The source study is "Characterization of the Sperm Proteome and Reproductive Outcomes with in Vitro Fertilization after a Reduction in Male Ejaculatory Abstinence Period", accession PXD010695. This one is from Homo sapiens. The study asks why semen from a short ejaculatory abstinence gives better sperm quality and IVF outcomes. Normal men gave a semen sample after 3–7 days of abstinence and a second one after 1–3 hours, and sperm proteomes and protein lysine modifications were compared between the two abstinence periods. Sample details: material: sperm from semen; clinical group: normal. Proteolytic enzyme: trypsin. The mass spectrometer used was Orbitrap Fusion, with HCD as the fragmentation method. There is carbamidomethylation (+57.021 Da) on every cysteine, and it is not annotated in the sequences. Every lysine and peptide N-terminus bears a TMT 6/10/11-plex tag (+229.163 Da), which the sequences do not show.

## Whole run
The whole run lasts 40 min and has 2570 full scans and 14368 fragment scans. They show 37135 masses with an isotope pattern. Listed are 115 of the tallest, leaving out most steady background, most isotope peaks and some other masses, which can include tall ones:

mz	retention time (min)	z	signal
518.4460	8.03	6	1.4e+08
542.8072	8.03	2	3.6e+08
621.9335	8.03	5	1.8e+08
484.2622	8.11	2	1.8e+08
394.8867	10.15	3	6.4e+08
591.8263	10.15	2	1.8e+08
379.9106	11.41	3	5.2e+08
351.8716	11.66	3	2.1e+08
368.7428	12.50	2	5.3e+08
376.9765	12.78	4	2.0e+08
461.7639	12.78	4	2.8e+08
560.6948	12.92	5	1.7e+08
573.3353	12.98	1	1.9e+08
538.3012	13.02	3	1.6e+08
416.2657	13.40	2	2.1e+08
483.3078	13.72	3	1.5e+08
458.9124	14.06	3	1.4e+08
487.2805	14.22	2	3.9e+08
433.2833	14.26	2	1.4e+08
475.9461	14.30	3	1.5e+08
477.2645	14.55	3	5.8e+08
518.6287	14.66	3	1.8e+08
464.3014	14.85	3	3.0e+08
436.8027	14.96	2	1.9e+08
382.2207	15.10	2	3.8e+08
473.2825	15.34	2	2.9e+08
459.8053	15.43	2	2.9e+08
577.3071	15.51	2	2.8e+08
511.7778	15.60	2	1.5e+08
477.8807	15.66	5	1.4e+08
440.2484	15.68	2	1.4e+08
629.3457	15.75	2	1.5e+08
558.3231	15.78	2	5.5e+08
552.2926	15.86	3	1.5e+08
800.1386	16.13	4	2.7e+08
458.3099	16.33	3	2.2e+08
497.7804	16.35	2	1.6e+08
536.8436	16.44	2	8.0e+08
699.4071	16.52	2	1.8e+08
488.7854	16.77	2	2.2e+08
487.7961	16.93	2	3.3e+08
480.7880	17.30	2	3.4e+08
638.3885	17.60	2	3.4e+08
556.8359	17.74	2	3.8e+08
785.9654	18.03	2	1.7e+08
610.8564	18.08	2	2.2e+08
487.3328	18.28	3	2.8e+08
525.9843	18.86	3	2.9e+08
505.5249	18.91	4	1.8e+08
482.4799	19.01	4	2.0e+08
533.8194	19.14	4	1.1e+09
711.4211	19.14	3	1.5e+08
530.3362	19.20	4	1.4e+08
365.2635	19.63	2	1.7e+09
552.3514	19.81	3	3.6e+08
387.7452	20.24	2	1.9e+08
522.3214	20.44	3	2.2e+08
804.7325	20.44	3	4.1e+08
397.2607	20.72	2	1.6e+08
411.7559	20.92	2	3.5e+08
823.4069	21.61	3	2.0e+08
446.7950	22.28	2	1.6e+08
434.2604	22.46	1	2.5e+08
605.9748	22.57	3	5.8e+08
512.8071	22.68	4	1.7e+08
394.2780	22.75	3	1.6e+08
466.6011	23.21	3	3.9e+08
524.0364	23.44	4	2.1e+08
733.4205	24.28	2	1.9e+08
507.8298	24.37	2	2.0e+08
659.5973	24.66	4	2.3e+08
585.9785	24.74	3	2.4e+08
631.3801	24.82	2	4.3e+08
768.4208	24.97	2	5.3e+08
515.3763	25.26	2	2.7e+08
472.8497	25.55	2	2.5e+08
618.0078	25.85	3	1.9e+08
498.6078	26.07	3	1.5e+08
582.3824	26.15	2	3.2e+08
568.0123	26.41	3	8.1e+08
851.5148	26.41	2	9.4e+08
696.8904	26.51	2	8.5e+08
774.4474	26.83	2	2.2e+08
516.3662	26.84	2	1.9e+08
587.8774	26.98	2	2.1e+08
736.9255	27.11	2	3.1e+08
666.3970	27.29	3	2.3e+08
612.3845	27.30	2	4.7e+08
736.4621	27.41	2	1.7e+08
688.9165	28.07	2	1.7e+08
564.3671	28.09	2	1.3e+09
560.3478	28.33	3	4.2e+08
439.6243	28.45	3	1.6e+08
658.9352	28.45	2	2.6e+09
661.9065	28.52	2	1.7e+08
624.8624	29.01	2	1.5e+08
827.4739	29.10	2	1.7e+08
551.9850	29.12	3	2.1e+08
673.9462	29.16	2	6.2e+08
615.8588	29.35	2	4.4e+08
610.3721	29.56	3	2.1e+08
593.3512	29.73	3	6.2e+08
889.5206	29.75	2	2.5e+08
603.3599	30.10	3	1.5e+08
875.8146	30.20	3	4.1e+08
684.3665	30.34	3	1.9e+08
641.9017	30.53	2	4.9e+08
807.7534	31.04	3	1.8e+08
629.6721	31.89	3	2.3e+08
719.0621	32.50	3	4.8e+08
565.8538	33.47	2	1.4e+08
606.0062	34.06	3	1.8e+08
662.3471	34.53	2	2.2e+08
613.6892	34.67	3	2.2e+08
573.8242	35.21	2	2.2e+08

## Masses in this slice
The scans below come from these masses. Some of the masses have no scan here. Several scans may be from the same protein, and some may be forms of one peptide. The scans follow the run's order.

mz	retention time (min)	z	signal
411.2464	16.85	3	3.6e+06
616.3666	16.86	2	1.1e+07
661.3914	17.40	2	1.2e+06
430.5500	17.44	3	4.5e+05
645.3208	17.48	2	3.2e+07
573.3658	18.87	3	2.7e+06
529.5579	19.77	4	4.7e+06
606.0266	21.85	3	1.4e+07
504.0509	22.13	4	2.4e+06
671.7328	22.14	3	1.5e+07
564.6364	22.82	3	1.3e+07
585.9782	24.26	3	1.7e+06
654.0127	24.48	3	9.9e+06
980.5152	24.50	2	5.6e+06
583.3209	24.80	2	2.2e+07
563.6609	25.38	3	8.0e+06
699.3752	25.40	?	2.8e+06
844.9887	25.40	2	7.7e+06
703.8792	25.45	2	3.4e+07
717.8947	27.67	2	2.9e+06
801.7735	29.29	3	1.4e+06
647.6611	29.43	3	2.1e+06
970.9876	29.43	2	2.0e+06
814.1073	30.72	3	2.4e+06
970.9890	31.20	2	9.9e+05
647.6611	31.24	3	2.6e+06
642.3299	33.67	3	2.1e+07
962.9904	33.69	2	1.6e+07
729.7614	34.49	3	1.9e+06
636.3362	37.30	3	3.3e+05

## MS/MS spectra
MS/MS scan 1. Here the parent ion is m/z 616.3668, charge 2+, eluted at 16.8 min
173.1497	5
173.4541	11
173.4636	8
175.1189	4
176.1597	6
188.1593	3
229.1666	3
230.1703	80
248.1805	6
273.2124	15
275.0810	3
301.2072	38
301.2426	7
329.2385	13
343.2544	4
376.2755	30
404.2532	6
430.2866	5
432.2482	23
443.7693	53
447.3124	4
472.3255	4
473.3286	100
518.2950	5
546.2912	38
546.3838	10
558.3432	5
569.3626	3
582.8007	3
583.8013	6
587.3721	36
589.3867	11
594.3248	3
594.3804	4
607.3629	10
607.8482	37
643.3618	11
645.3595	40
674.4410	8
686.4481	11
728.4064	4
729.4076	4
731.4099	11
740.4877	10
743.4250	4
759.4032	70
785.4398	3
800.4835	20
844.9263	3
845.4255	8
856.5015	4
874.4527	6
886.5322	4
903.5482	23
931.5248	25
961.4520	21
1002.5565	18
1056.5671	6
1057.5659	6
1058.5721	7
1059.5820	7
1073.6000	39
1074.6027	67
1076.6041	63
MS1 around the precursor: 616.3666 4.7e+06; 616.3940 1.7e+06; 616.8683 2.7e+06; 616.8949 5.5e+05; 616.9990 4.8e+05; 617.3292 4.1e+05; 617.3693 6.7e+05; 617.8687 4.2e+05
Identified fragments: 376.2755: y1; 473.3286: y2; 587.3721: y3; 800.4835: y5; 931.5248: y6; 301.2072: b1; 432.2482: b2; 546.2912: b3; 645.3595: b4; 759.4032: b5; 569.3626: y3-H2O; 273.2124: a1; 404.2532: a2; 518.2950: a3; 731.4099: a5; 607.3629: precursor-H2O^2; 607.8482: precursor-NH3^2; 230.1703: tag ion
Rank 1: AMNVNPK (prob. 99%)
Protein: Mitochondria-eating protein (SPATA18, Q8TC71)
Probably co-isolated: VTQQGLK (2+, m/z 616.39): 430.2866: b2; 546.3838: y3; 558.3432: b3; 674.4410: y4; 743.4250: b5; 903.5482: y6

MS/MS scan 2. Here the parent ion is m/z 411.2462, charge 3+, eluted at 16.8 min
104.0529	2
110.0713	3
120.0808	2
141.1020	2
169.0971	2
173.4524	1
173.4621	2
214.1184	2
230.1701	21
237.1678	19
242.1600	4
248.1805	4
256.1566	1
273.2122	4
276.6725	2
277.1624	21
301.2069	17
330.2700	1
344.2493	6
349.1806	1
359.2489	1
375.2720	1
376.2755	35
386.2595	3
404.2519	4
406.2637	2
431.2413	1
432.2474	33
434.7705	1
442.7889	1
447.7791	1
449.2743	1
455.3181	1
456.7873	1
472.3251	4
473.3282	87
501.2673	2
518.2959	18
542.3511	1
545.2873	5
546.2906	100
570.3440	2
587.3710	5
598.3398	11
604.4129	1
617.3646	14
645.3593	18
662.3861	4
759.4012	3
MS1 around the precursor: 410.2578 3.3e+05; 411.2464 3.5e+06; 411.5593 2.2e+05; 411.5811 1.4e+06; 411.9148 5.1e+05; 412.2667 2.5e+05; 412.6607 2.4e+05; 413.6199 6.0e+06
Same neutral mass as scan 1, at another charge and at about the same time. Recurring here: scan 1's b1, b2, b3, b4, b5, y1, y2 and y3.
Identified fragments: 376.2755: y1; 473.3282: y2; 237.1678: y2^2; 587.3710: y3; 301.2069: b1; 432.2474: b2; 546.2906: b3; 645.3593: b4; 759.4012: b5; 359.2489: y1-NH3; 455.3181: y2-H2O; 570.3440: y3-NH3; 273.2122: a1; 404.2519: a2; 518.2959: a3; 617.3646: a4; 214.1184: internal NV; 104.0529: immonium M; 230.1701: tag ion
Rank 1: AMNVNPK (prob. 99%)
Protein: Mitochondria-eating protein (SPATA18, Q8TC71)

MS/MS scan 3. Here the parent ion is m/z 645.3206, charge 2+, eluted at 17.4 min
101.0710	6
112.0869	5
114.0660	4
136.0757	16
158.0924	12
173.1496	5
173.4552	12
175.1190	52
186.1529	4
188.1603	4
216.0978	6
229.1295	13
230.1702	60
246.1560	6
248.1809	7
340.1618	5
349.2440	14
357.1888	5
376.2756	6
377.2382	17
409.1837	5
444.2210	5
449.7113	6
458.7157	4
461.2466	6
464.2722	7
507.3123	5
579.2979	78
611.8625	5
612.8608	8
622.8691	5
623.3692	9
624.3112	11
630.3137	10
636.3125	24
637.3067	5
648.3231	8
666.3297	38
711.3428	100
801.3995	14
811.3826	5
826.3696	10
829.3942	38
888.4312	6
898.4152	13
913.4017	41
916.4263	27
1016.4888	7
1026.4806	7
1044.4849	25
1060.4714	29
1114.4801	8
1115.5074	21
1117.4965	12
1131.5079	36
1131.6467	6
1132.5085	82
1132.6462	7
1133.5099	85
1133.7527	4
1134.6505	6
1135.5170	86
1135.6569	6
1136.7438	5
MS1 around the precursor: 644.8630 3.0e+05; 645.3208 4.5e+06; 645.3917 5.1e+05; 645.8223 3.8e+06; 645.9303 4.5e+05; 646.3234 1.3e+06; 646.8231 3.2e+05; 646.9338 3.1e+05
Identified fragments: 175.1190: y1; 246.1560: y2; 461.2466: y4; 624.3112: y5; 711.3428: y6; 826.3696: y7; 913.4017: y8; 377.2382: b1; 464.2722: b2; 579.2979: b3; 666.3297: b4; 829.3942: b5; 916.4263: b6; 1044.4849: b7; 158.0924: y1-NH3; 229.1295: y2-NH3; 357.1888: y3-NH3; 444.2210: y4-NH3; 648.3231: b4-H2O; 811.3826: b5-H2O; 898.4152: b6-H2O; 1026.4806: b7-H2O; 349.2440: a1; 801.3995: a5; 888.4312: a6; 1016.4888: a7; 636.3125: precursor-H2O^2; 216.0978: internal SQ; 101.0710: immonium Q; 112.0869: immonium R-NH3; 136.0757: immonium Y; 230.1702: tag ion
Rank 1: FSDSYSQAR (prob. 99%)
Protein: Mitochondria-eating protein (SPATA18, Q8TC71)

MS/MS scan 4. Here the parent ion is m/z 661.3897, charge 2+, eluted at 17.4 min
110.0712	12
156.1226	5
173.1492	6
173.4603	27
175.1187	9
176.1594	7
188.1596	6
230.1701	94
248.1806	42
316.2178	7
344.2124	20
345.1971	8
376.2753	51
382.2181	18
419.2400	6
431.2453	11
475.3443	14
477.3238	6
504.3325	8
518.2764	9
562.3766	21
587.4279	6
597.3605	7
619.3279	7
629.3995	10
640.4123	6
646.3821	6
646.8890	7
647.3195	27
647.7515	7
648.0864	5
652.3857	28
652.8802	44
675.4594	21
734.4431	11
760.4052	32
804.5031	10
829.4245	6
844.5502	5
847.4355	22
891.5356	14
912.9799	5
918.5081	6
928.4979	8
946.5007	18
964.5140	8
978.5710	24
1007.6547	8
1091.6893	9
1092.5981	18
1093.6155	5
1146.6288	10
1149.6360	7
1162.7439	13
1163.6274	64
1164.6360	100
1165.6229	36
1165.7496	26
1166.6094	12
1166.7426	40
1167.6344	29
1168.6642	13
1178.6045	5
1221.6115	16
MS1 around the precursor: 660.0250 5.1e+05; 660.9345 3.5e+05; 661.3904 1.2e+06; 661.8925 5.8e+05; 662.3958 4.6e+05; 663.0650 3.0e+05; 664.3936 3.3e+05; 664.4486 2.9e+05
Identified fragments: 376.2753: y1; 475.3443: y2; 562.3766: y3; 675.4594: y4; 804.5031: y5; 891.5356: y6; 978.5710: y7; 344.2124: b1; 431.2453: b2; 518.2764: b3; 647.3195: b4; 760.4052: b5; 847.4355: b6; 946.5007: b7; 829.4245: b6-H2O; 928.4979: b7-H2O; 316.2178: a1; 619.3279: a4; 918.5081: a7; 652.3857: precursor-H2O^2; 652.8802: precursor-NH3^2; 230.1701: tag ion
Rank 1: NSSELSVK (prob. 99%)
Protein: Epidermal growth factor receptor kinase substrate 8-like protein 1 (EPS8L1, Q8TE68)

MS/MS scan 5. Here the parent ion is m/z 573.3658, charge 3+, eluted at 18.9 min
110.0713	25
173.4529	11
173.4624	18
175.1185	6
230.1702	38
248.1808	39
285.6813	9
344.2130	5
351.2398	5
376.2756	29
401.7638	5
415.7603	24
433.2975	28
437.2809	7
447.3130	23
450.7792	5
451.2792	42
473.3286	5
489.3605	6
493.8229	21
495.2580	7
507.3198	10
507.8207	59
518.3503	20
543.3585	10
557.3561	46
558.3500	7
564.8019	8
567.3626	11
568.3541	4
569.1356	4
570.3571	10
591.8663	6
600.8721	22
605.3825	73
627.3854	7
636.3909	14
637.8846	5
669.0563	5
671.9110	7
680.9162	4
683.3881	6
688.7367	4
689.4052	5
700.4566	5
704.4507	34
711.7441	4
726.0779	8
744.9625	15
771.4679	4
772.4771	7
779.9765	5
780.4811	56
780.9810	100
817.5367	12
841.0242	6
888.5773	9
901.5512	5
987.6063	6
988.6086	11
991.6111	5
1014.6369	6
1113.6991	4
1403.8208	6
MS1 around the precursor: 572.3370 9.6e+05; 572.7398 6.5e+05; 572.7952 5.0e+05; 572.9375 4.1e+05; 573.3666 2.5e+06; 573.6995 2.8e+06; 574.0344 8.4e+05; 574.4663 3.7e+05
Identified fragments: 376.2756: y1; 447.3130: y2; 518.3503: y3; 605.3825: y4; 704.4507: y5; 817.5367: y6; 888.5773: y7; 344.2130: b1; 351.2398: b2^2; 415.7603: b3^2; 901.5512: b4; 451.2792: b4^2; 1014.6369: b5; 507.8207: b5^2; 1113.6991: b6; 557.3561: b6^2; 600.8721: b7^2; 636.3909: b8^2; 671.9110: b9^2; 591.8663: b7-H2O^2; 627.3854: b8-H2O^2; 567.3626: precursor-H2O^3; 230.1702: tag ion
Rank 1: NKEALVSAAK (prob. 99%)
Protein: Coiled-coil domain-containing protein 91 (CCDC91, Q7Z6B0)

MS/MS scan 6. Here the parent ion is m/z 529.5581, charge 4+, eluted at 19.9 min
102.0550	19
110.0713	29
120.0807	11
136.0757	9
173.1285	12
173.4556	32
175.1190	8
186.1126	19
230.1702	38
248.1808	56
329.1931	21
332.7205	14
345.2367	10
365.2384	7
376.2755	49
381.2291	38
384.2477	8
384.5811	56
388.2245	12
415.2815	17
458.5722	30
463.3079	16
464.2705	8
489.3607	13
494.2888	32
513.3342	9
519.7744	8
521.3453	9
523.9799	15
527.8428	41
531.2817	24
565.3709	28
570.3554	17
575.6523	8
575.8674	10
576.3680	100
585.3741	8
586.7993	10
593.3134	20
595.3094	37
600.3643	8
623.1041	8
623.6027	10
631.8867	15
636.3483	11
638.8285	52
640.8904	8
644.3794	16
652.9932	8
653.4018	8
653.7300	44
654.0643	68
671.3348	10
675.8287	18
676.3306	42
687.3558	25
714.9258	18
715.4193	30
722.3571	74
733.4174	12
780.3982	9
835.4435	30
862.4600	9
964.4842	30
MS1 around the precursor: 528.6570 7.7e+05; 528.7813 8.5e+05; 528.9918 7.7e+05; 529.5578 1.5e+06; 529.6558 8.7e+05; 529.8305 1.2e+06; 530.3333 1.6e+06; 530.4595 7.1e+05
Identified fragments: 376.2755: y1; 463.3079: y2; 600.3643: y3; 527.8428: y5^2; 576.3680: y6^2; 384.5811: y6^3; 640.8904: y7^2; 464.2705: b2; 593.3134: b3; 722.3571: b4; 835.4435: b5; 964.4842: b6; 631.8867: y7-H2O^2; 102.0550: immonium E; 110.0713: immonium H; 120.0807: immonium F; 230.1702: tag ion
Rank 1: SFEELEPPKHSK (prob. 99%)
Protein: Phosphorylase b kinase regulatory subunit beta (PHKB, Q93100)

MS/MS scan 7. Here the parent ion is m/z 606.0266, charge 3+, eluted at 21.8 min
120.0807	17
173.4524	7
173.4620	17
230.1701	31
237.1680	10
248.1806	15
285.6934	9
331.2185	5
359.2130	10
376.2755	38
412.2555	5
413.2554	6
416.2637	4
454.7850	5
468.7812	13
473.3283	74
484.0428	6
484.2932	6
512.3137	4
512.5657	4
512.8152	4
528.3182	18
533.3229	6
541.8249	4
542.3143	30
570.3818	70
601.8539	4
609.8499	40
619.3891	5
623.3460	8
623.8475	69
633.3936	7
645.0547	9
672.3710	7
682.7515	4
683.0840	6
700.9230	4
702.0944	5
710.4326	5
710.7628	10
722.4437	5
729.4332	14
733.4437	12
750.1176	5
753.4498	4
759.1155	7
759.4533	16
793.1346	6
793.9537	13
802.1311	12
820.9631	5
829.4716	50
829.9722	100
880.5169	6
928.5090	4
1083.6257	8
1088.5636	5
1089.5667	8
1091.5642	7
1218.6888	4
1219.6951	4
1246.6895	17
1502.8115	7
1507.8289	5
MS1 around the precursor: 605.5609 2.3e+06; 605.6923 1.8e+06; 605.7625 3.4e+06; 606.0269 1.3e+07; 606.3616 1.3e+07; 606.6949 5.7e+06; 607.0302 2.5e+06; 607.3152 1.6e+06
Identified fragments: 376.2755: y1; 473.3283: y2; 237.1680: y2^2; 570.3818: y3; 285.6934: y3^2; 733.4437: y4; 880.5169: y5; 619.3891: y6^2; 700.9230: y7^2; 729.4332: y8^2; 359.2130: b1; 468.7812: b4^2; 1083.6257: b5; 542.3143: b5^2; 1246.6895: b6; 623.8475: b6^2; 672.3710: b7^2; 331.2185: a1; 1218.6888: a6; 120.0807: immonium F; 230.1701: tag ion; 1219.6951: a6 M+1
Rank 1: EGYKFYPPK (prob. 99%)
Protein: Bifunctional phosphoribosylaminoimidazole carboxylase/phosphoribosylaminoimidazole succinocarboxamide synthetase (PAICS, P22234)

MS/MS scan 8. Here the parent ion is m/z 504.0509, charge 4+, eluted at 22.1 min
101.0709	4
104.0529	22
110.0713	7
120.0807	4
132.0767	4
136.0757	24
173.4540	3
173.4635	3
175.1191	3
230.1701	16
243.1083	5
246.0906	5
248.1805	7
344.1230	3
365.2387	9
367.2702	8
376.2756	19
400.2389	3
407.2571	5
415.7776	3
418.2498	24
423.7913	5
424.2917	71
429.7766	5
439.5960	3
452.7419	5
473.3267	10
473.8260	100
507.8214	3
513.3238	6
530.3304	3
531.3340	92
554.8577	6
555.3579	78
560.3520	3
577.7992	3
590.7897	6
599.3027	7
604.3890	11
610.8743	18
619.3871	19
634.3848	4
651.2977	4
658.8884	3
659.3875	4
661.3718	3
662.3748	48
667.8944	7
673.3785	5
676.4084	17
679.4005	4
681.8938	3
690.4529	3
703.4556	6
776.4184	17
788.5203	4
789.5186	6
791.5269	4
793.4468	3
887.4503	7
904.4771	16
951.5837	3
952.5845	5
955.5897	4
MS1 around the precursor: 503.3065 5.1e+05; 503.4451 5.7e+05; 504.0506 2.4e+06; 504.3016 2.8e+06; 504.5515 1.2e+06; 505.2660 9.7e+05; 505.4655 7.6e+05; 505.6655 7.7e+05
Identified fragments: 376.2756: y1; 367.2702: y2^2; 424.2917: y3^2; 473.8260: y4^2; 555.3579: y5^2; 619.3871: y6^2; 676.4084: y7^2; 418.2498: b2; 531.3340: b3; 662.3748: b4; 776.4184: b5; 904.4771: b6; 415.7776: y3-NH3^2; 610.8743: y6-NH3^2; 667.8944: y7-NH3^2; 400.2389: b2-H2O; 513.3238: b3-H2O; 887.4503: b6-NH3; 243.1083: internal NQ; 246.0906: internal MN; 101.0709: immonium Q; 104.0529: immonium M; 136.0757: immonium Y; 230.1701: tag ion
Rank 1: TSLMNQYVNKK (prob. 99%)
Protein: Ras-related protein Rab-7a (RAB7A, P51149)

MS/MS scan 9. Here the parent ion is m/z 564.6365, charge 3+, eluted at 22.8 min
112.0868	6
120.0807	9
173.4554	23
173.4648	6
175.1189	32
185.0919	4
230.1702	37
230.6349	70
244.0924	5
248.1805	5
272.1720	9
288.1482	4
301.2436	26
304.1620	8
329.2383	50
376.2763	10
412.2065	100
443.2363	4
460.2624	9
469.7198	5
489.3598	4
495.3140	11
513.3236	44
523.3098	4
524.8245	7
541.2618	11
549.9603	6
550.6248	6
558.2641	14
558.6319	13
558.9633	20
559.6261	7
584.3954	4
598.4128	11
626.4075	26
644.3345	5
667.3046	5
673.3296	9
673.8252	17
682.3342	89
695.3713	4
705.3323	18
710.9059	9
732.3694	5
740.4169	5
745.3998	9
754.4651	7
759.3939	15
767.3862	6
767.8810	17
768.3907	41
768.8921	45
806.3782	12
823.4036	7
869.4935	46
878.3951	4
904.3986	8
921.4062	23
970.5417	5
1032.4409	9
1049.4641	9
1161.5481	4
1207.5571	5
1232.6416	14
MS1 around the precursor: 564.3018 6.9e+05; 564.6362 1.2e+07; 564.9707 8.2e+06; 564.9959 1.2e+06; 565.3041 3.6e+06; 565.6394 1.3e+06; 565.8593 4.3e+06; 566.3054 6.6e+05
Identified fragments: 175.1189: y1; 304.1620: y2; 460.2624: y3; 230.6349: y3^2; 288.1482: y4^2; 823.4036: y6; 412.2065: y6^2; 469.7198: y7^2; 682.3342: y11^2; 329.2383: b1; 513.3236: b3; 626.4075: b4; 754.4651: b5; 869.4935: b6; 970.5417: b7; 1232.6416: b9; 759.3939: b11^2; 443.2363: y3-NH3; 558.2641: y4-NH3; 705.3323: y5-NH3; 806.3782: y6-NH3; 921.4062: y7-NH3; 1049.4641: y8-NH3; 673.3296: y11-H2O^2; 673.8252: y11-NH3^2; 495.3140: b3-H2O; 301.2436: a1; 598.4128: a4; 558.6319: precursor-H2O^3; 558.9633: precursor-NH3^3; 185.0919: internal PS; 244.0924: internal QD; 541.2618: internal PSLQD; 112.0868: immonium R-NH3; 120.0807: immonium F; 230.1702: tag ion
Rank 1: VPSLQDTFDRER (prob. 99%)
Protein: Mitochondria-eating protein (SPATA18, Q8TC71)

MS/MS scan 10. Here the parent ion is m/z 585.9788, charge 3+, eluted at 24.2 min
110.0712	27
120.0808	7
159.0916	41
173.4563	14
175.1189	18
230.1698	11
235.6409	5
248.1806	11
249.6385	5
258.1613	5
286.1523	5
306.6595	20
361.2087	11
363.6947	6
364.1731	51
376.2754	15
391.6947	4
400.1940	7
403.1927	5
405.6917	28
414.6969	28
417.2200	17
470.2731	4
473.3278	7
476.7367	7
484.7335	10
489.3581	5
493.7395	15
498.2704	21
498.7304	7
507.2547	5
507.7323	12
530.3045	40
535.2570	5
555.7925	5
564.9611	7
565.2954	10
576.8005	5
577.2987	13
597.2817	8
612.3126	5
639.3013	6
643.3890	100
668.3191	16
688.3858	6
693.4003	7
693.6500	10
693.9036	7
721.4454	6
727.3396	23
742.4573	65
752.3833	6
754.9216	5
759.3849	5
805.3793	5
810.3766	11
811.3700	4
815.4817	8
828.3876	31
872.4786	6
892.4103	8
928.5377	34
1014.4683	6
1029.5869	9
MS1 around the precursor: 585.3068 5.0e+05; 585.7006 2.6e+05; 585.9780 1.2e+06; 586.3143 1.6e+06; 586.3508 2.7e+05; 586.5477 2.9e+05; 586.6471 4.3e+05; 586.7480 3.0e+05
Identified fragments: 175.1189: y1; 417.2200: y3; 530.3045: y4; 643.3890: y5; 742.4573: y6; 928.5377: y7; 1029.5869: y8; 361.2087: b1; 498.2704: b2; 249.6385: b2^2; 612.3126: b3; 306.6595: b3^2; 727.3396: b4; 364.1731: b4^2; 828.3876: b5; 414.6969: b5^2; 1014.4683: b6; 507.7323: b6^2; 286.1523: y2-NH3; 400.1940: y3-NH3; 810.3766: b5-H2O; 405.6917: b5-H2O^2; 498.7304: b6-H2O^2; 470.2731: a2; 110.0712: immonium H; 159.0916: immonium W; 230.1698: tag ion
Rank 1: MHNDTWVLLNQR (prob. 99%)
Protein: DNA dC->dU-editing enzyme APOBEC-3G (APOBEC3G, Q9HC16)

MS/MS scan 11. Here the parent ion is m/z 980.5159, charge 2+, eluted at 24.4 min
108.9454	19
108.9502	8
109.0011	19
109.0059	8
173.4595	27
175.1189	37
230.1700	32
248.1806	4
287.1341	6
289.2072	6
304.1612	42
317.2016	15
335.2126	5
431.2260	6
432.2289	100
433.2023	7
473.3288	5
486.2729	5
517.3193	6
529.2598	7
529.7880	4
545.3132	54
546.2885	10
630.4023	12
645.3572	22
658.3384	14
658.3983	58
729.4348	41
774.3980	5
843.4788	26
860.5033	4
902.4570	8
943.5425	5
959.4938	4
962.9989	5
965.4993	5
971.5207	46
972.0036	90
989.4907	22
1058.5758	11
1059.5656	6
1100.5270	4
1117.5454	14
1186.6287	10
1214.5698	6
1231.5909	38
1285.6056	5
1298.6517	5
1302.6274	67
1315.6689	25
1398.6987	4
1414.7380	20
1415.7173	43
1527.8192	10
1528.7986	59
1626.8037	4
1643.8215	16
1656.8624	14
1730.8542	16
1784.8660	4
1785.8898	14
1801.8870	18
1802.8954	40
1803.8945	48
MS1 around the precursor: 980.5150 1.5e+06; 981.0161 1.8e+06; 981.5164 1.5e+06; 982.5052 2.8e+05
Identified fragments: 175.1189: y1; 304.1612: y2; 433.2023: y3; 546.2885: y4; 645.3572: y5; 774.3980: y6; 902.4570: y7; 989.4907: y8; 1117.5454: y9; 1231.5909: y10; 1302.6274: y11; 1415.7173: y12; 1528.7986: y13; 1643.8215: y14; 317.2016: b1; 432.2289: b2; 545.3132: b3; 658.3983: b4; 729.4348: b5; 843.4788: b6; 1058.5758: b8; 1186.6287: b9; 1315.6689: b10; 1414.7380: b11; 1527.8192: b12; 1656.8624: b13; 287.1341: y2-NH3; 529.2598: y4-NH3; 1100.5270: y9-NH3; 1214.5698: y10-NH3; 1285.6056: y11-NH3; 1626.8037: y14-NH3; 1298.6517: b10-NH3; 289.2072: a1; 517.3193: a3; 630.4023: a4; 972.0036: precursor-NH3^2; 230.1700: tag ion
Rank 1: SDLLANQSQEVLEER (prob. 99%)
Protein: Spermatogenesis-associated protein 19, mitochondrial (SPATA19, Q7Z5L4)

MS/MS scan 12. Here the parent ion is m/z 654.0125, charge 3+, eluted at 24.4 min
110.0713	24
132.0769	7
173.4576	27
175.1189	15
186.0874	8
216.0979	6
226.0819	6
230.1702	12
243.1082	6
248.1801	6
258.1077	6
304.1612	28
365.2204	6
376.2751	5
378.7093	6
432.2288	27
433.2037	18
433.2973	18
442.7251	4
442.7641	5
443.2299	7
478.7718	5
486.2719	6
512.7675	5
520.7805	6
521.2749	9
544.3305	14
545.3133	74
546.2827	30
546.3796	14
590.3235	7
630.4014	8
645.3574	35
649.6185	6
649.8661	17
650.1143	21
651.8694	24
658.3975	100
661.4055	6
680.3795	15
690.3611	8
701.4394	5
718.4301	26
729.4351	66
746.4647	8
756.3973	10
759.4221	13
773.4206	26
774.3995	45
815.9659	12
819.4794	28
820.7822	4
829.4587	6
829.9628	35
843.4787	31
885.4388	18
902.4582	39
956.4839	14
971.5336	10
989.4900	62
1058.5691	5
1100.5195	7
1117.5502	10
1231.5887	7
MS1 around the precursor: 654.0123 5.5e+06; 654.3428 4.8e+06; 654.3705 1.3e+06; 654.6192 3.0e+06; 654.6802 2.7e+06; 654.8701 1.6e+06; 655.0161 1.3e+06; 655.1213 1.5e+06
Same neutral mass as scan 11, in a different charge state and at about the same time. Recurring here: scan 11's y3, y4, y5, y6, y7, y8, y9 and y10.
Identified fragments: 175.1189: y1; 304.1612: y2; 433.2037: y3; 546.2827: y4; 645.3574: y5; 774.3995: y6; 902.4582: y7; 989.4900: y8; 1117.5502: y9; 1231.5887: y10; 432.2288: b2; 545.3133: b3; 658.3975: b4; 729.4351: b5; 843.4787: b6; 971.5336: b7; 1058.5691: b8; 885.4388: y7-NH3; 442.7251: y7-H2O^2; 1100.5195: y9-NH3; 630.4014: a4; 701.4394: a5; 186.0874: internal AN; 216.0979: internal QS; 243.1082: internal NQ; 258.1077: internal QE; 230.1702: tag ion
Rank 1: SDLLANQSQEVLEER (prob. 99%)
Protein: Spermatogenesis-associated protein 19, mitochondrial (SPATA19, Q7Z5L4)

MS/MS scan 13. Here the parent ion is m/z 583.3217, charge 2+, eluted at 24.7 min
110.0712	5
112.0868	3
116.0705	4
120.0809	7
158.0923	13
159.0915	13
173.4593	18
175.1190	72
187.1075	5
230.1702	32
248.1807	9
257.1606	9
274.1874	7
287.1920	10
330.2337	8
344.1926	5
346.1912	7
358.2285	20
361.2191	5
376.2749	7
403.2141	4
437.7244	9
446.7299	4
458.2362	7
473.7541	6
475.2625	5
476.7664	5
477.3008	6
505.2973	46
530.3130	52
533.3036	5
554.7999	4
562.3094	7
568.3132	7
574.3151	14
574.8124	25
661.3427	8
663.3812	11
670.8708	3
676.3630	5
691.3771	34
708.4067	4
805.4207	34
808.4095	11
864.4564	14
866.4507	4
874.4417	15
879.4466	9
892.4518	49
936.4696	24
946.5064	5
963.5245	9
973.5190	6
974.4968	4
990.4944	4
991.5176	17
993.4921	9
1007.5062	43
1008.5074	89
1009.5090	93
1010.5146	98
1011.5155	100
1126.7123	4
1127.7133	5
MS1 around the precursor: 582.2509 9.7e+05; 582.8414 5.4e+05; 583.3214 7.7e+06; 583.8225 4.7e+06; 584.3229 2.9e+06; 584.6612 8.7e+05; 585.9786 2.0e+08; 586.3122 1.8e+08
Identified fragments: 175.1190: y1; 274.1874: y2; 361.2191: y3; 475.2625: y4; 661.3427: y5; 808.4095: y6; 879.4466: y7; 287.1920: b1; 358.2285: b2; 505.2973: b3; 691.3771: b4; 805.4207: b5; 892.4518: b6; 991.5176: b7; 158.0923: y1-NH3; 257.1606: y2-NH3; 344.1926: y3-NH3; 458.2362: y4-NH3; 874.4417: b6-H2O; 974.4968: b7-NH3; 330.2337: a2; 477.3008: a3; 663.3812: a4; 864.4564: a6; 963.5245: a7; 574.3151: precursor-H2O^2; 112.0868: immonium R-NH3; 120.0809: immonium F; 159.0915: immonium W; 230.1702: tag ion
Rank 1: GAFWNSVR (prob. 99%)
Protein: Mitochondria-eating protein (SPATA18, Q8TC71)

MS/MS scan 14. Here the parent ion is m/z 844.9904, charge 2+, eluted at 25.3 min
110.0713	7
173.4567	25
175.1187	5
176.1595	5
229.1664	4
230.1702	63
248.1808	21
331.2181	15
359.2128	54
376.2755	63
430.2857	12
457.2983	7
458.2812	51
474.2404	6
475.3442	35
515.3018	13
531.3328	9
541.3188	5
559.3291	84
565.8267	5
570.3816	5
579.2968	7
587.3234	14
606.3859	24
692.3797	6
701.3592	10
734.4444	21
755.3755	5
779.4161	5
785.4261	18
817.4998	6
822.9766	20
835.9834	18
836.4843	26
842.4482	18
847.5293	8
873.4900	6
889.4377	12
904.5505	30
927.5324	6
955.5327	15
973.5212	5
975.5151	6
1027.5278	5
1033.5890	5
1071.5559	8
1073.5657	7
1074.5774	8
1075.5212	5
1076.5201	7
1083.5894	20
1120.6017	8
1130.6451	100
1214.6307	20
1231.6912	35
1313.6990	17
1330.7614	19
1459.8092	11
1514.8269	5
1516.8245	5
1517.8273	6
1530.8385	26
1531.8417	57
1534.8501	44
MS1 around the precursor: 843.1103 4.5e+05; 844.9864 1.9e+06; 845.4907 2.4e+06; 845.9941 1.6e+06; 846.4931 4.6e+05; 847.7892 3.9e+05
Identified fragments: 376.2755: y1; 475.3442: y2; 606.3859: y3; 734.4444: y4; 847.5293: y5; 904.5505: y6; 1033.5890: y7; 1130.6451: y8; 565.8267: y8^2; 1231.6912: y9; 1330.7614: y10; 359.2128: b1; 458.2812: b2; 559.3291: b3; 785.4261: b5; 842.4482: b6; 955.5327: b7; 1083.5894: b8; 1214.6307: b9; 1313.6990: b10; 541.3188: b3-H2O; 331.2181: a1; 430.2857: a2; 531.3328: a3; 927.5324: a7; 835.9834: precursor-H2O^2; 230.1702: tag ion; 836.4843: precursor-H2O^2 M+1
Rank 1: EVTPEGLQMVK (prob. 99%)
Protein: Bifunctional phosphoribosylaminoimidazole carboxylase/phosphoribosylaminoimidazole succinocarboxamide synthetase (PAICS, P22234)

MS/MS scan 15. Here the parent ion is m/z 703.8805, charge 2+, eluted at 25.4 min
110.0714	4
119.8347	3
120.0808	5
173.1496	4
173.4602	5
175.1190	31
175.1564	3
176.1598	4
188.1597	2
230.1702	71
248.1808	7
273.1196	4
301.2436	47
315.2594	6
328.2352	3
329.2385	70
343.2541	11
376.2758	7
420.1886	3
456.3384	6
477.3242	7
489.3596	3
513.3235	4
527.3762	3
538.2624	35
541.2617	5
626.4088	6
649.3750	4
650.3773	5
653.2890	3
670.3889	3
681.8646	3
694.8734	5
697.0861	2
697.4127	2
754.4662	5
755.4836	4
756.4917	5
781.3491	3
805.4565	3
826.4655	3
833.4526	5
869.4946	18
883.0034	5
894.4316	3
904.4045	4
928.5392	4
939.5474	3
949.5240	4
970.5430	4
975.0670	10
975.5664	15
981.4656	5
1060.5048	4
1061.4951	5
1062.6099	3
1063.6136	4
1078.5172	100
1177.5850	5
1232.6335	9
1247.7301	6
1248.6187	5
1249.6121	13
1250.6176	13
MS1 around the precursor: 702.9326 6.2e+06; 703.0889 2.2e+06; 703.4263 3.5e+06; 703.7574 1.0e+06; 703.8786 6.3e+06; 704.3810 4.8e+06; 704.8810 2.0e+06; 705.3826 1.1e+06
Against scan 9, this peptide measures about 285.14 Da lighter. Shared peaks include scan 9's b1, b3, b4, b5, b6, b7, b9 and y1. Moved by the same mass: scan 9's y6 to 538.2624 (y4 here).
Identified fragments: 175.1190: y1; 538.2624: y4; 653.2890: y5; 781.3491: y6; 894.4316: y7; 981.4656: y8; 1078.5172: y9; 329.2385: b1; 513.3235: b3; 626.4088: b4; 754.4662: b5; 869.4946: b6; 970.5430: b7; 1232.6335: b9; 273.1196: y2-NH3; 420.1886: y3-NH3; 1060.5048: y9-H2O; 1061.4951: y9-NH3; 301.2436: a1; 694.8734: precursor-H2O^2; 541.2617: internal PSLQD; 120.0808: immonium F; 230.1702: tag ion
Rank 1: VPSLQDTFDR (prob. 99%)
Protein: Mitochondria-eating protein (SPATA18, Q8TC71)

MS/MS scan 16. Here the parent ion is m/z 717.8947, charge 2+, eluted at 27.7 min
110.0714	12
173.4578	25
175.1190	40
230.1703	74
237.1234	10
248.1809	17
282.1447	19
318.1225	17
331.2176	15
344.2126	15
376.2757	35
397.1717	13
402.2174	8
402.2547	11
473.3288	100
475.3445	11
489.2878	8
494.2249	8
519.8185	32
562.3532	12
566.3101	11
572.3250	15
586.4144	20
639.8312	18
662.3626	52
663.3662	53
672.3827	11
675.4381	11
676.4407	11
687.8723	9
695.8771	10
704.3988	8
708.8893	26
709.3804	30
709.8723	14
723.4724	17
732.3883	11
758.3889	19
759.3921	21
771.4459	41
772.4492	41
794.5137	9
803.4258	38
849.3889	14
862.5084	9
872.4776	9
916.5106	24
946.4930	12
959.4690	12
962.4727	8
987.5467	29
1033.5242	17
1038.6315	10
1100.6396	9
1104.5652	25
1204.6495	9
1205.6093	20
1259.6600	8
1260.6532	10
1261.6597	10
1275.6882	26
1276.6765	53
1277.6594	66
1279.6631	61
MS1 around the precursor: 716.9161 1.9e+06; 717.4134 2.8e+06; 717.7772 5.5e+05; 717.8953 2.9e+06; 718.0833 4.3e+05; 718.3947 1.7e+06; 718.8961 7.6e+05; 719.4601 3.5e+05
Identified fragments: 175.1190: y1; 946.4930: y8; 1033.5242: y9; 1104.5652: y10; 331.2176: b1; 402.2547: b2; 489.2878: b3; 732.3883: b5; 803.4258: b6; 916.5106: b7; 987.5467: b8; 1100.6396: b9; 1260.6532: b10; 318.1225: y2-NH3; 708.8893: precursor-H2O^2; 709.3804: precursor-NH3^2; 230.1703: tag ion; 1261.6597: b10 M+1
Rank 1: TASGWALALCR (prob. 99%)
Protein: Aladin (AAAS, Q9NRG9)

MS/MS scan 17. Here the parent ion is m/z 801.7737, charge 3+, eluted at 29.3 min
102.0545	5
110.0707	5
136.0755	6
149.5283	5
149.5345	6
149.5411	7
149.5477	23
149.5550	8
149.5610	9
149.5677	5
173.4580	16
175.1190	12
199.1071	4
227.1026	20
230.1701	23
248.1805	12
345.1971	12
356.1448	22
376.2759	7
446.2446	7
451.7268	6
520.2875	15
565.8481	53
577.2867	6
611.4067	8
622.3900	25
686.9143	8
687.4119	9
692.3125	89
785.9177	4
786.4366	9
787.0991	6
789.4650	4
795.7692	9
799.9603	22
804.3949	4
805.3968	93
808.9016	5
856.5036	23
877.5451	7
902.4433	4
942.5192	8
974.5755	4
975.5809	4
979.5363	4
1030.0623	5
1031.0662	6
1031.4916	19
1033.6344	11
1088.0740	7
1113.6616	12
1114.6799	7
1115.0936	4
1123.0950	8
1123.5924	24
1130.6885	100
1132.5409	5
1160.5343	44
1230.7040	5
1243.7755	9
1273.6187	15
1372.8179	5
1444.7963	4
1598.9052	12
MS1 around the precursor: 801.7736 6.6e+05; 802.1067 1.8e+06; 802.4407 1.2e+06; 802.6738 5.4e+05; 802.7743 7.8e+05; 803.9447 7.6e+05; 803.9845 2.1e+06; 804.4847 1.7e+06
Identified fragments: 175.1190: y1; 520.2875: y4; 877.5451: y5; 1033.6344: y7; 1130.6885: y8; 565.8481: y8^2; 1243.7755: y9; 622.3900: y9^2; 1372.8179: y10; 686.9143: y10^2; 1598.9052: y12; 799.9603: y12^2; 856.5036: y13^2; 979.5363: y15^2; 1030.0623: y16^2; 345.1971: b1; 446.2446: b2; 577.2867: b3; 692.3125: b4; 805.3968: b5; 902.4433: b6; 1031.4916: b7; 1160.5343: b8; 1273.6187: b9; 942.5192: b13^2; 1115.0936: b16^2; 1113.6616: y8-NH3; 1132.5409: a8; 795.7692: precursor-H2O^3; 199.1071: internal PE-CO; 227.1026: internal PE; 356.1448: internal PEE; 611.4067: internal PGVK; 102.0545: immonium E; 230.1701: tag ion; 687.4119: y10^2 M+1
Rank 1: DTMDLPEELPGVKPFTR (prob. 99%)
Protein: Methylmalonyl-CoA mutase, mitochondrial (MMUT, P22033)

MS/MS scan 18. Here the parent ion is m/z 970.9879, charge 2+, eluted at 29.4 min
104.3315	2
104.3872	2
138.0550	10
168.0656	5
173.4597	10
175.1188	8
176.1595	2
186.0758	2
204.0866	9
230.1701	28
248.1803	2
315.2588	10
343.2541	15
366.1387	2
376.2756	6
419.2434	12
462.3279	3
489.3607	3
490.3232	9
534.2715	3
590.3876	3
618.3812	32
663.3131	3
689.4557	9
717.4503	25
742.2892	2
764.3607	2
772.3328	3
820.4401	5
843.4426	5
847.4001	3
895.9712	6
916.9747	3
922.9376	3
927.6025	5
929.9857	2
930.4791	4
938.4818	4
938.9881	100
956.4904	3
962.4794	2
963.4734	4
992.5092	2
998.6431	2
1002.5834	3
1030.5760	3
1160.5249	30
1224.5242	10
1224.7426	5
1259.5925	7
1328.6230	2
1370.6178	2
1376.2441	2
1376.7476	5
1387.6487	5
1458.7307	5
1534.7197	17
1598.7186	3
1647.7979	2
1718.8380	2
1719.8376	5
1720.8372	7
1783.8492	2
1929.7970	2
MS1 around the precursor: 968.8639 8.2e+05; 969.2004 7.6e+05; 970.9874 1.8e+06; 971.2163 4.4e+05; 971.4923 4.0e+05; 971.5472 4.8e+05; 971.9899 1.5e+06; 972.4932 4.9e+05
Identified fragments: 175.1188: y1; 419.2434: y3; 534.2715: y4; 663.3131: y5; 764.3607: y6; 1224.5242: y10; 1598.7186: y13; 343.2541: b1; 490.3232: b2; 618.3812: b3; 717.4503: b4; 1030.5760: b7; 847.4001: y7-CH4SO; 1160.5249: y10-CH4SO; 1259.5925: y11-CH4SO; 1387.6487: y12-CH4SO; 1534.7197: y13-CH4SO; 1458.7307: b11-CH4SO; 315.2588: a1; 462.3279: a2; 590.3876: a3; 689.4557: a4; 1002.5834: a7; 938.9881: precursor-CH4SO^2; 962.4794: precursor-NH3^2; 230.1701: tag ion
Rank 1: IFQVPSEM[+15.9949]TEDIMR (prob. 99%)
Protein: Spermatogenesis-associated protein 19, mitochondrial (SPATA19, Q7Z5L4)

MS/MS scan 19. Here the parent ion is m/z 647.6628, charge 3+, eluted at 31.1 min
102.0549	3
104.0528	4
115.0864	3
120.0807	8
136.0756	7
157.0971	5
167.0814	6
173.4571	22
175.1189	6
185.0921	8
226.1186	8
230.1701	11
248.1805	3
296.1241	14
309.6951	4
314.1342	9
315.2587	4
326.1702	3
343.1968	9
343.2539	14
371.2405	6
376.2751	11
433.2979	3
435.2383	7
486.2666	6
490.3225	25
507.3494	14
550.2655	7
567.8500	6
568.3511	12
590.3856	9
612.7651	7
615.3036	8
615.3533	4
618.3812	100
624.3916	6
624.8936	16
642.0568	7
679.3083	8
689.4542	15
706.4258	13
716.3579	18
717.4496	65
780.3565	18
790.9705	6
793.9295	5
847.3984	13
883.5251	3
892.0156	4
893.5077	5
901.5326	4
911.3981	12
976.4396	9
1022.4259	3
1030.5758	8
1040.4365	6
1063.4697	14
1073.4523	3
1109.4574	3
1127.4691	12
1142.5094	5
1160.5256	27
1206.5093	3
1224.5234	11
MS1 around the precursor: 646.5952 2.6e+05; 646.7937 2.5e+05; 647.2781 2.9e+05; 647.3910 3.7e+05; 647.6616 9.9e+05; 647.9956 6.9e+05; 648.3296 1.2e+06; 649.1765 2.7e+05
Same neutral mass as scan 18, at another charge, but 2 min later. A modification may sit on another residue here, which would move the fragments between the two sites. Recurring here: scan 18's b1, b2, b3, b4, b7, y1 and y10.
Identified fragments: 175.1189: y1; 435.2383: y3; 550.2655: y4; 679.3083: y5; 780.3565: y6; 911.3981: y7; 1040.4365: y8; 1127.4691: y9; 1224.5234: y10; 612.7651: y10^2; 343.2539: b1; 490.3225: b2; 618.3812: b3; 717.4496: b4; 901.5326: b6; 1030.5758: b7; 371.2405: y3-CH4SO; 486.2666: y4-CH4SO; 716.3579: y6-CH4SO; 847.3984: y7-CH4SO; 976.4396: y8-CH4SO; 1022.4259: y8-H2O; 1063.4697: y9-CH4SO; 1109.4574: y9-H2O; 1160.5256: y10-CH4SO; 1206.5093: y10-H2O; 883.5251: b6-H2O; 315.2587: a1; 590.3856: a3; 689.4542: a4; 157.0971: internal PS-CO; 167.0814: internal PS-H2O; 185.0921: internal PS; 296.1241: internal PSE-H2O; 314.1342: internal PSE; 102.0549: immonium E; 104.0528: immonium M; 120.0807: immonium F; 230.1701: tag ion
Rank 1: IFQVPSEMTEDIM[+15.9949]R (prob. 99%)
Protein: Spermatogenesis-associated protein 19, mitochondrial (SPATA19, Q7Z5L4)

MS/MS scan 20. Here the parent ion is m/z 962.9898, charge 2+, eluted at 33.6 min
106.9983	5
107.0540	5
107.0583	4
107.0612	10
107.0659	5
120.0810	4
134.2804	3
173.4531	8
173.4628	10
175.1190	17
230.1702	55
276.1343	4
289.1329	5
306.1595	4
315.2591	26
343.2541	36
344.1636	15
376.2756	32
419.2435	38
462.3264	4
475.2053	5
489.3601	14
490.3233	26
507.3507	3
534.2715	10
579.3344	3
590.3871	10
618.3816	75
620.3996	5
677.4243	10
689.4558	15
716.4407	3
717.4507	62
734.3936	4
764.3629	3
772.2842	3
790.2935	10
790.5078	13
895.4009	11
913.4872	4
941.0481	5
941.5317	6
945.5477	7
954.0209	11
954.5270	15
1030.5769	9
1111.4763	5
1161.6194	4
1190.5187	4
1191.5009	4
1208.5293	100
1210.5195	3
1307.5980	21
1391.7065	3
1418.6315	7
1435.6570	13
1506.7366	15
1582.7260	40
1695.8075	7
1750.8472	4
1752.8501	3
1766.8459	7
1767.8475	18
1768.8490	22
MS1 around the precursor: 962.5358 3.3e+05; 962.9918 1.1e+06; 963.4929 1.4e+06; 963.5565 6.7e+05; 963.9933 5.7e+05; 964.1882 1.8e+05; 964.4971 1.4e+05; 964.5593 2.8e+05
Against scan 18, the neutral mass is about 16.00 Da lighter. Shared peaks include scan 18's b2, b3, b4, b7, y1, y3, y4 and y6. Shifted by that mass: that scan's y10 to 1208.5293, y13 to 1582.7260.
Identified fragments: 175.1190: y1; 306.1595: y2; 419.2435: y3; 534.2715: y4; 764.3629: y6; 895.4009: y7; 1111.4763: y9; 1208.5293: y10; 1307.5980: y11; 1435.6570: y12; 1582.7260: y13; 343.2541: b1; 490.3233: b2; 618.3816: b3; 717.4507: b4; 1030.5769: b7; 1161.6194: b8; 1391.7065: b10; 1506.7366: b11; 1750.8472: b13; 289.1329: y2-NH3; 1190.5187: y10-H2O; 1191.5009: y10-NH3; 1418.6315: y12-NH3; 315.2591: a1; 462.3264: a2; 590.3871: a3; 689.4558: a4; 276.1343: internal FQ; 120.0810: immonium F; 230.1702: tag ion
Rank 1: IFQVPSEMTEDIMR (prob. 99%)
Protein: Spermatogenesis-associated protein 19, mitochondrial (SPATA19, Q7Z5L4)

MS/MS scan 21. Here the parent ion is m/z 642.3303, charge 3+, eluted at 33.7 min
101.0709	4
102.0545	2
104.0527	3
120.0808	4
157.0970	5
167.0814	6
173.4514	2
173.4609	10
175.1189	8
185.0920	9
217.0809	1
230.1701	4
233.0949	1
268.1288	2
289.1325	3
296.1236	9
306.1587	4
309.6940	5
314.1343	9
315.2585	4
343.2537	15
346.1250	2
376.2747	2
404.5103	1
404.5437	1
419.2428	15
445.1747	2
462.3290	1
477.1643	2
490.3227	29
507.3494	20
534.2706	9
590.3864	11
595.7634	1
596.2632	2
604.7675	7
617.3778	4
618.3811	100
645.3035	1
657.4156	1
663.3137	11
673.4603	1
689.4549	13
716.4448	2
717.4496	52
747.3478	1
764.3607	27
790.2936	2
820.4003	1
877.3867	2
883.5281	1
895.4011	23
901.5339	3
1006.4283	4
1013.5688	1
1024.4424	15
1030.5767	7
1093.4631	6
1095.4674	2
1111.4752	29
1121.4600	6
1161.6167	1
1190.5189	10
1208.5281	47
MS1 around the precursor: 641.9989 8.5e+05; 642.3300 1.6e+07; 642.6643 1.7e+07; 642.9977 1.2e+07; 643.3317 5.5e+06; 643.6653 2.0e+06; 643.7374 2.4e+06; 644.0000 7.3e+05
Same neutral mass as scan 20, at another charge and at about the same time. Shared peaks include that scan's y1, y2, y3, y4, y6, y7, y9 and y10.
Identified fragments: 175.1189: y1; 306.1587: y2; 419.2428: y3; 534.2706: y4; 663.3137: y5; 764.3607: y6; 895.4011: y7; 1024.4424: y8; 1111.4752: y9; 1208.5281: y10; 604.7675: y10^2; 343.2537: b1; 490.3227: b2; 618.3811: b3; 717.4496: b4; 901.5339: b6; 1030.5767: b7; 1161.6167: b8; 289.1325: y2-NH3; 645.3035: y5-H2O; 877.3867: y7-H2O; 1006.4283: y8-H2O; 1093.4631: y9-H2O; 1190.5189: y10-H2O; 595.7634: y10-H2O^2; 883.5281: b6-H2O; 315.2585: a1; 462.3290: a2; 590.3864: a3; 689.4549: a4; 157.0970: internal PS-CO; 167.0814: internal PS-H2O; 185.0920: internal PS; 217.0809: internal SE; 233.0949: internal MT; 296.1236: internal PSE-H2O; 314.1343: internal PSE; 346.1250: internal TED; 445.1747: internal PSEM; 477.1643: internal MTED; 101.0709: immonium Q; 102.0545: immonium E; 104.0527: immonium M; 120.0808: immonium F; 230.1701: tag ion; 596.2632: y10-H2O^2 M+1
Rank 1: IFQVPSEMTEDIMR (prob. 99%)
Protein: Spermatogenesis-associated protein 19, mitochondrial (SPATA19, Q7Z5L4)

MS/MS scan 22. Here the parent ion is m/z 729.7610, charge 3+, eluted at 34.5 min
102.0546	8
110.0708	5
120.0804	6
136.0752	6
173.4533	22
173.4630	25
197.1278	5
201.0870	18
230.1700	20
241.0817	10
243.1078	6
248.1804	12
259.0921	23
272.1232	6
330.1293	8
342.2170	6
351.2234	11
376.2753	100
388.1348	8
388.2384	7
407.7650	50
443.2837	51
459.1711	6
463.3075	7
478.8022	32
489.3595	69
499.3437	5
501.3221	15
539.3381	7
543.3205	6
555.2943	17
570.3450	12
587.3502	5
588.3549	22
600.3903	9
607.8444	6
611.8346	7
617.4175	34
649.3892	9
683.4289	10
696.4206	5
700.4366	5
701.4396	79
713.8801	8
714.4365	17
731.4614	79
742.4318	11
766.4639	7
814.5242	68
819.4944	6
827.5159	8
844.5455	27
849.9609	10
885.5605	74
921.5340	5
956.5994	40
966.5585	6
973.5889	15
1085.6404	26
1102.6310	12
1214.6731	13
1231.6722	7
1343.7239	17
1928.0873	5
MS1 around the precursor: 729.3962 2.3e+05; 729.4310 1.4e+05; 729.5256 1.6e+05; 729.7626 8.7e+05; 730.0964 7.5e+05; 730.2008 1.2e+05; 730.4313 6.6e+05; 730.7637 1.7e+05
Identified fragments: 376.2753: y1; 489.3595: y2; 617.4175: y3; 731.4614: y4; 844.5455: y5; 973.5889: y6; 1102.6310: y7; 1231.6722: y8; 388.2384: b2; 501.3221: b3; 588.3549: b4; 701.4396: b5; 814.5242: b6; 885.5605: b7; 956.5994: b8; 1085.6404: b9; 1214.6731: b10; 1343.7239: b11; 600.3903: y3-NH3; 714.4365: y4-NH3; 827.5159: y5-NH3; 570.3450: b4-H2O; 683.4289: b5-H2O; 201.0870: internal AE; 241.0817: internal EE-H2O; 243.1078: internal NQ; 259.0921: internal EE; 272.1232: internal AAE; 330.1293: internal AEE; 388.1348: internal EEE; 459.1711: internal AEEE; 102.0546: immonium E; 230.1700: tag ion
Rank 1: SAISLLAAEEEINQLK (prob. 99%)
Protein: Mitochondria-eating protein (SPATA18, Q8TC71)

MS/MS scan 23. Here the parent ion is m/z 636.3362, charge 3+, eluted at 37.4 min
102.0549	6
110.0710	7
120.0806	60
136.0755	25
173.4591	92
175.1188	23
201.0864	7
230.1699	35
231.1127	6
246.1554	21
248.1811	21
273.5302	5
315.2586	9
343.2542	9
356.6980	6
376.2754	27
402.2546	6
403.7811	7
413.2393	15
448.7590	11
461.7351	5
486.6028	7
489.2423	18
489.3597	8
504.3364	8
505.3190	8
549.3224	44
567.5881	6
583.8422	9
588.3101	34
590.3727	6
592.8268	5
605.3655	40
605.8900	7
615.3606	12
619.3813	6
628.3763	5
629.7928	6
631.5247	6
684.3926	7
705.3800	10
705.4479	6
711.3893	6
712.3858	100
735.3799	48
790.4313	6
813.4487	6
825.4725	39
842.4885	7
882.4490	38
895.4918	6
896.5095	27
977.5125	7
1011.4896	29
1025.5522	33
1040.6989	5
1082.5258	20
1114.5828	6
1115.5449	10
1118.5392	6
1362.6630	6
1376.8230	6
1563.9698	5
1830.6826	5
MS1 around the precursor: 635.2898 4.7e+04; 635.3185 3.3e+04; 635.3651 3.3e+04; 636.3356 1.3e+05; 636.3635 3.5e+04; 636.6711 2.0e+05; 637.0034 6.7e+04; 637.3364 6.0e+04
Identified fragments: 175.1188: y1; 246.1554: y2; 489.2423: y4; 588.3101: y5; 735.3799: y6; 882.4490: y7; 1011.4896: y8; 1082.5258: y9; 402.2546: b2; 549.3224: b3; 712.3858: b4; 825.4725: b5; 896.5095: b6; 1025.5522: b7; 684.3926: a4; 201.0864: internal AE; 102.0549: immonium E; 120.0806: immonium F; 136.0755: immonium Y; 230.1699: tag ion
Rank 1: TAFYLAEFFVNEAR (prob. 99%)
Protein: Gamma-glutamyl hydrolase (GGH, Q92820)

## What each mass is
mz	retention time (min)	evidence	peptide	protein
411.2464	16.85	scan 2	AMNVNPK	SPATA18
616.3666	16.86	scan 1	AMNVNPK	SPATA18
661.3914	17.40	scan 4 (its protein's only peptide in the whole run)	NSSELSVK	EPS8L1 (rests on one peptide)
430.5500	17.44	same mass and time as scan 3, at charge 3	FSDSYSQAR	SPATA18
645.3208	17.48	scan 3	FSDSYSQAR	SPATA18
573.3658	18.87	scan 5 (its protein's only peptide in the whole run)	NKEALVSAAK	CCDC91 (rests on one peptide)
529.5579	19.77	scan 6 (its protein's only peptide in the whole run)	SFEELEPPKHSK	PHKB (rests on one peptide)
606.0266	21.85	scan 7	EGYKFYPPK	PAICS
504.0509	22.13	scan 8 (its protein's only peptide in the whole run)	TSLMNQYVNKK	RAB7A (rests on one peptide)
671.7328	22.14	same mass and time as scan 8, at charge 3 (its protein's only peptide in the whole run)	TSLMNQYVNKK	RAB7A (rests on one peptide)
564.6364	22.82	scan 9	VPSLQDTFDRER	SPATA18
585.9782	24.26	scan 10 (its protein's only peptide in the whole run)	MHNDTWVLLNQR	APOBEC3G (rests on one peptide)
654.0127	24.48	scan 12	SDLLANQSQEVLEER	SPATA19
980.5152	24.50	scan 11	SDLLANQSQEVLEER	SPATA19
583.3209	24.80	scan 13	GAFWNSVR	SPATA18
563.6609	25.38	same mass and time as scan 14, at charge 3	EVTPEGLQMVK	PAICS
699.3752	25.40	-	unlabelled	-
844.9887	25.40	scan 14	EVTPEGLQMVK	PAICS
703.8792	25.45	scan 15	VPSLQDTFDR	SPATA18
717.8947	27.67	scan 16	TASGWALALCR	AAAS
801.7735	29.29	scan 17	DTMDLPEELPGVKPFTR	MMUT
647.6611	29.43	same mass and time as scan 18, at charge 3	IFQVPSEM[+15.9949]TEDIMR	SPATA19
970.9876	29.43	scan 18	IFQVPSEM[+15.9949]TEDIMR	SPATA19
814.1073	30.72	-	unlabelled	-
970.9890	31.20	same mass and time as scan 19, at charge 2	IFQVPSEMTEDIM[+15.9949]R	SPATA19
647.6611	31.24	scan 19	IFQVPSEMTEDIM[+15.9949]R	SPATA19
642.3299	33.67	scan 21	IFQVPSEMTEDIMR	SPATA19
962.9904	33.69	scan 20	IFQVPSEMTEDIMR	SPATA19
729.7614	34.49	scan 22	SAISLLAAEEEINQLK	SPATA18
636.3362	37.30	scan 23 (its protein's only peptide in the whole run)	TAFYLAEFFVNEAR	GGH (rests on one peptide)

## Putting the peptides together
- Scans 1, 2, 3, 9, 13, 15 and 22: 6 peptides of Mitochondria-eating protein (SPATA18, Q8TC71). These scans cover residues 99-110, 156-171, 306-314, 398-404 and 491-498 of its 538 residues.
- Scans 7 and 14: 2 peptides of Bifunctional phosphoribosylaminoimidazole carboxylase/phosphoribosylaminoimidazole succinocarboxamide synthetase (PAICS, P22234). These scans cover residues 117-125 and 236-246 of its 425 residues.
- Scans 11, 12, 18, 19, 20 and 21: 2 peptides of Spermatogenesis-associated protein 19, mitochondrial (SPATA19, Q7Z5L4). These scans cover residues 97-111 and 124-137 of its 167 residues.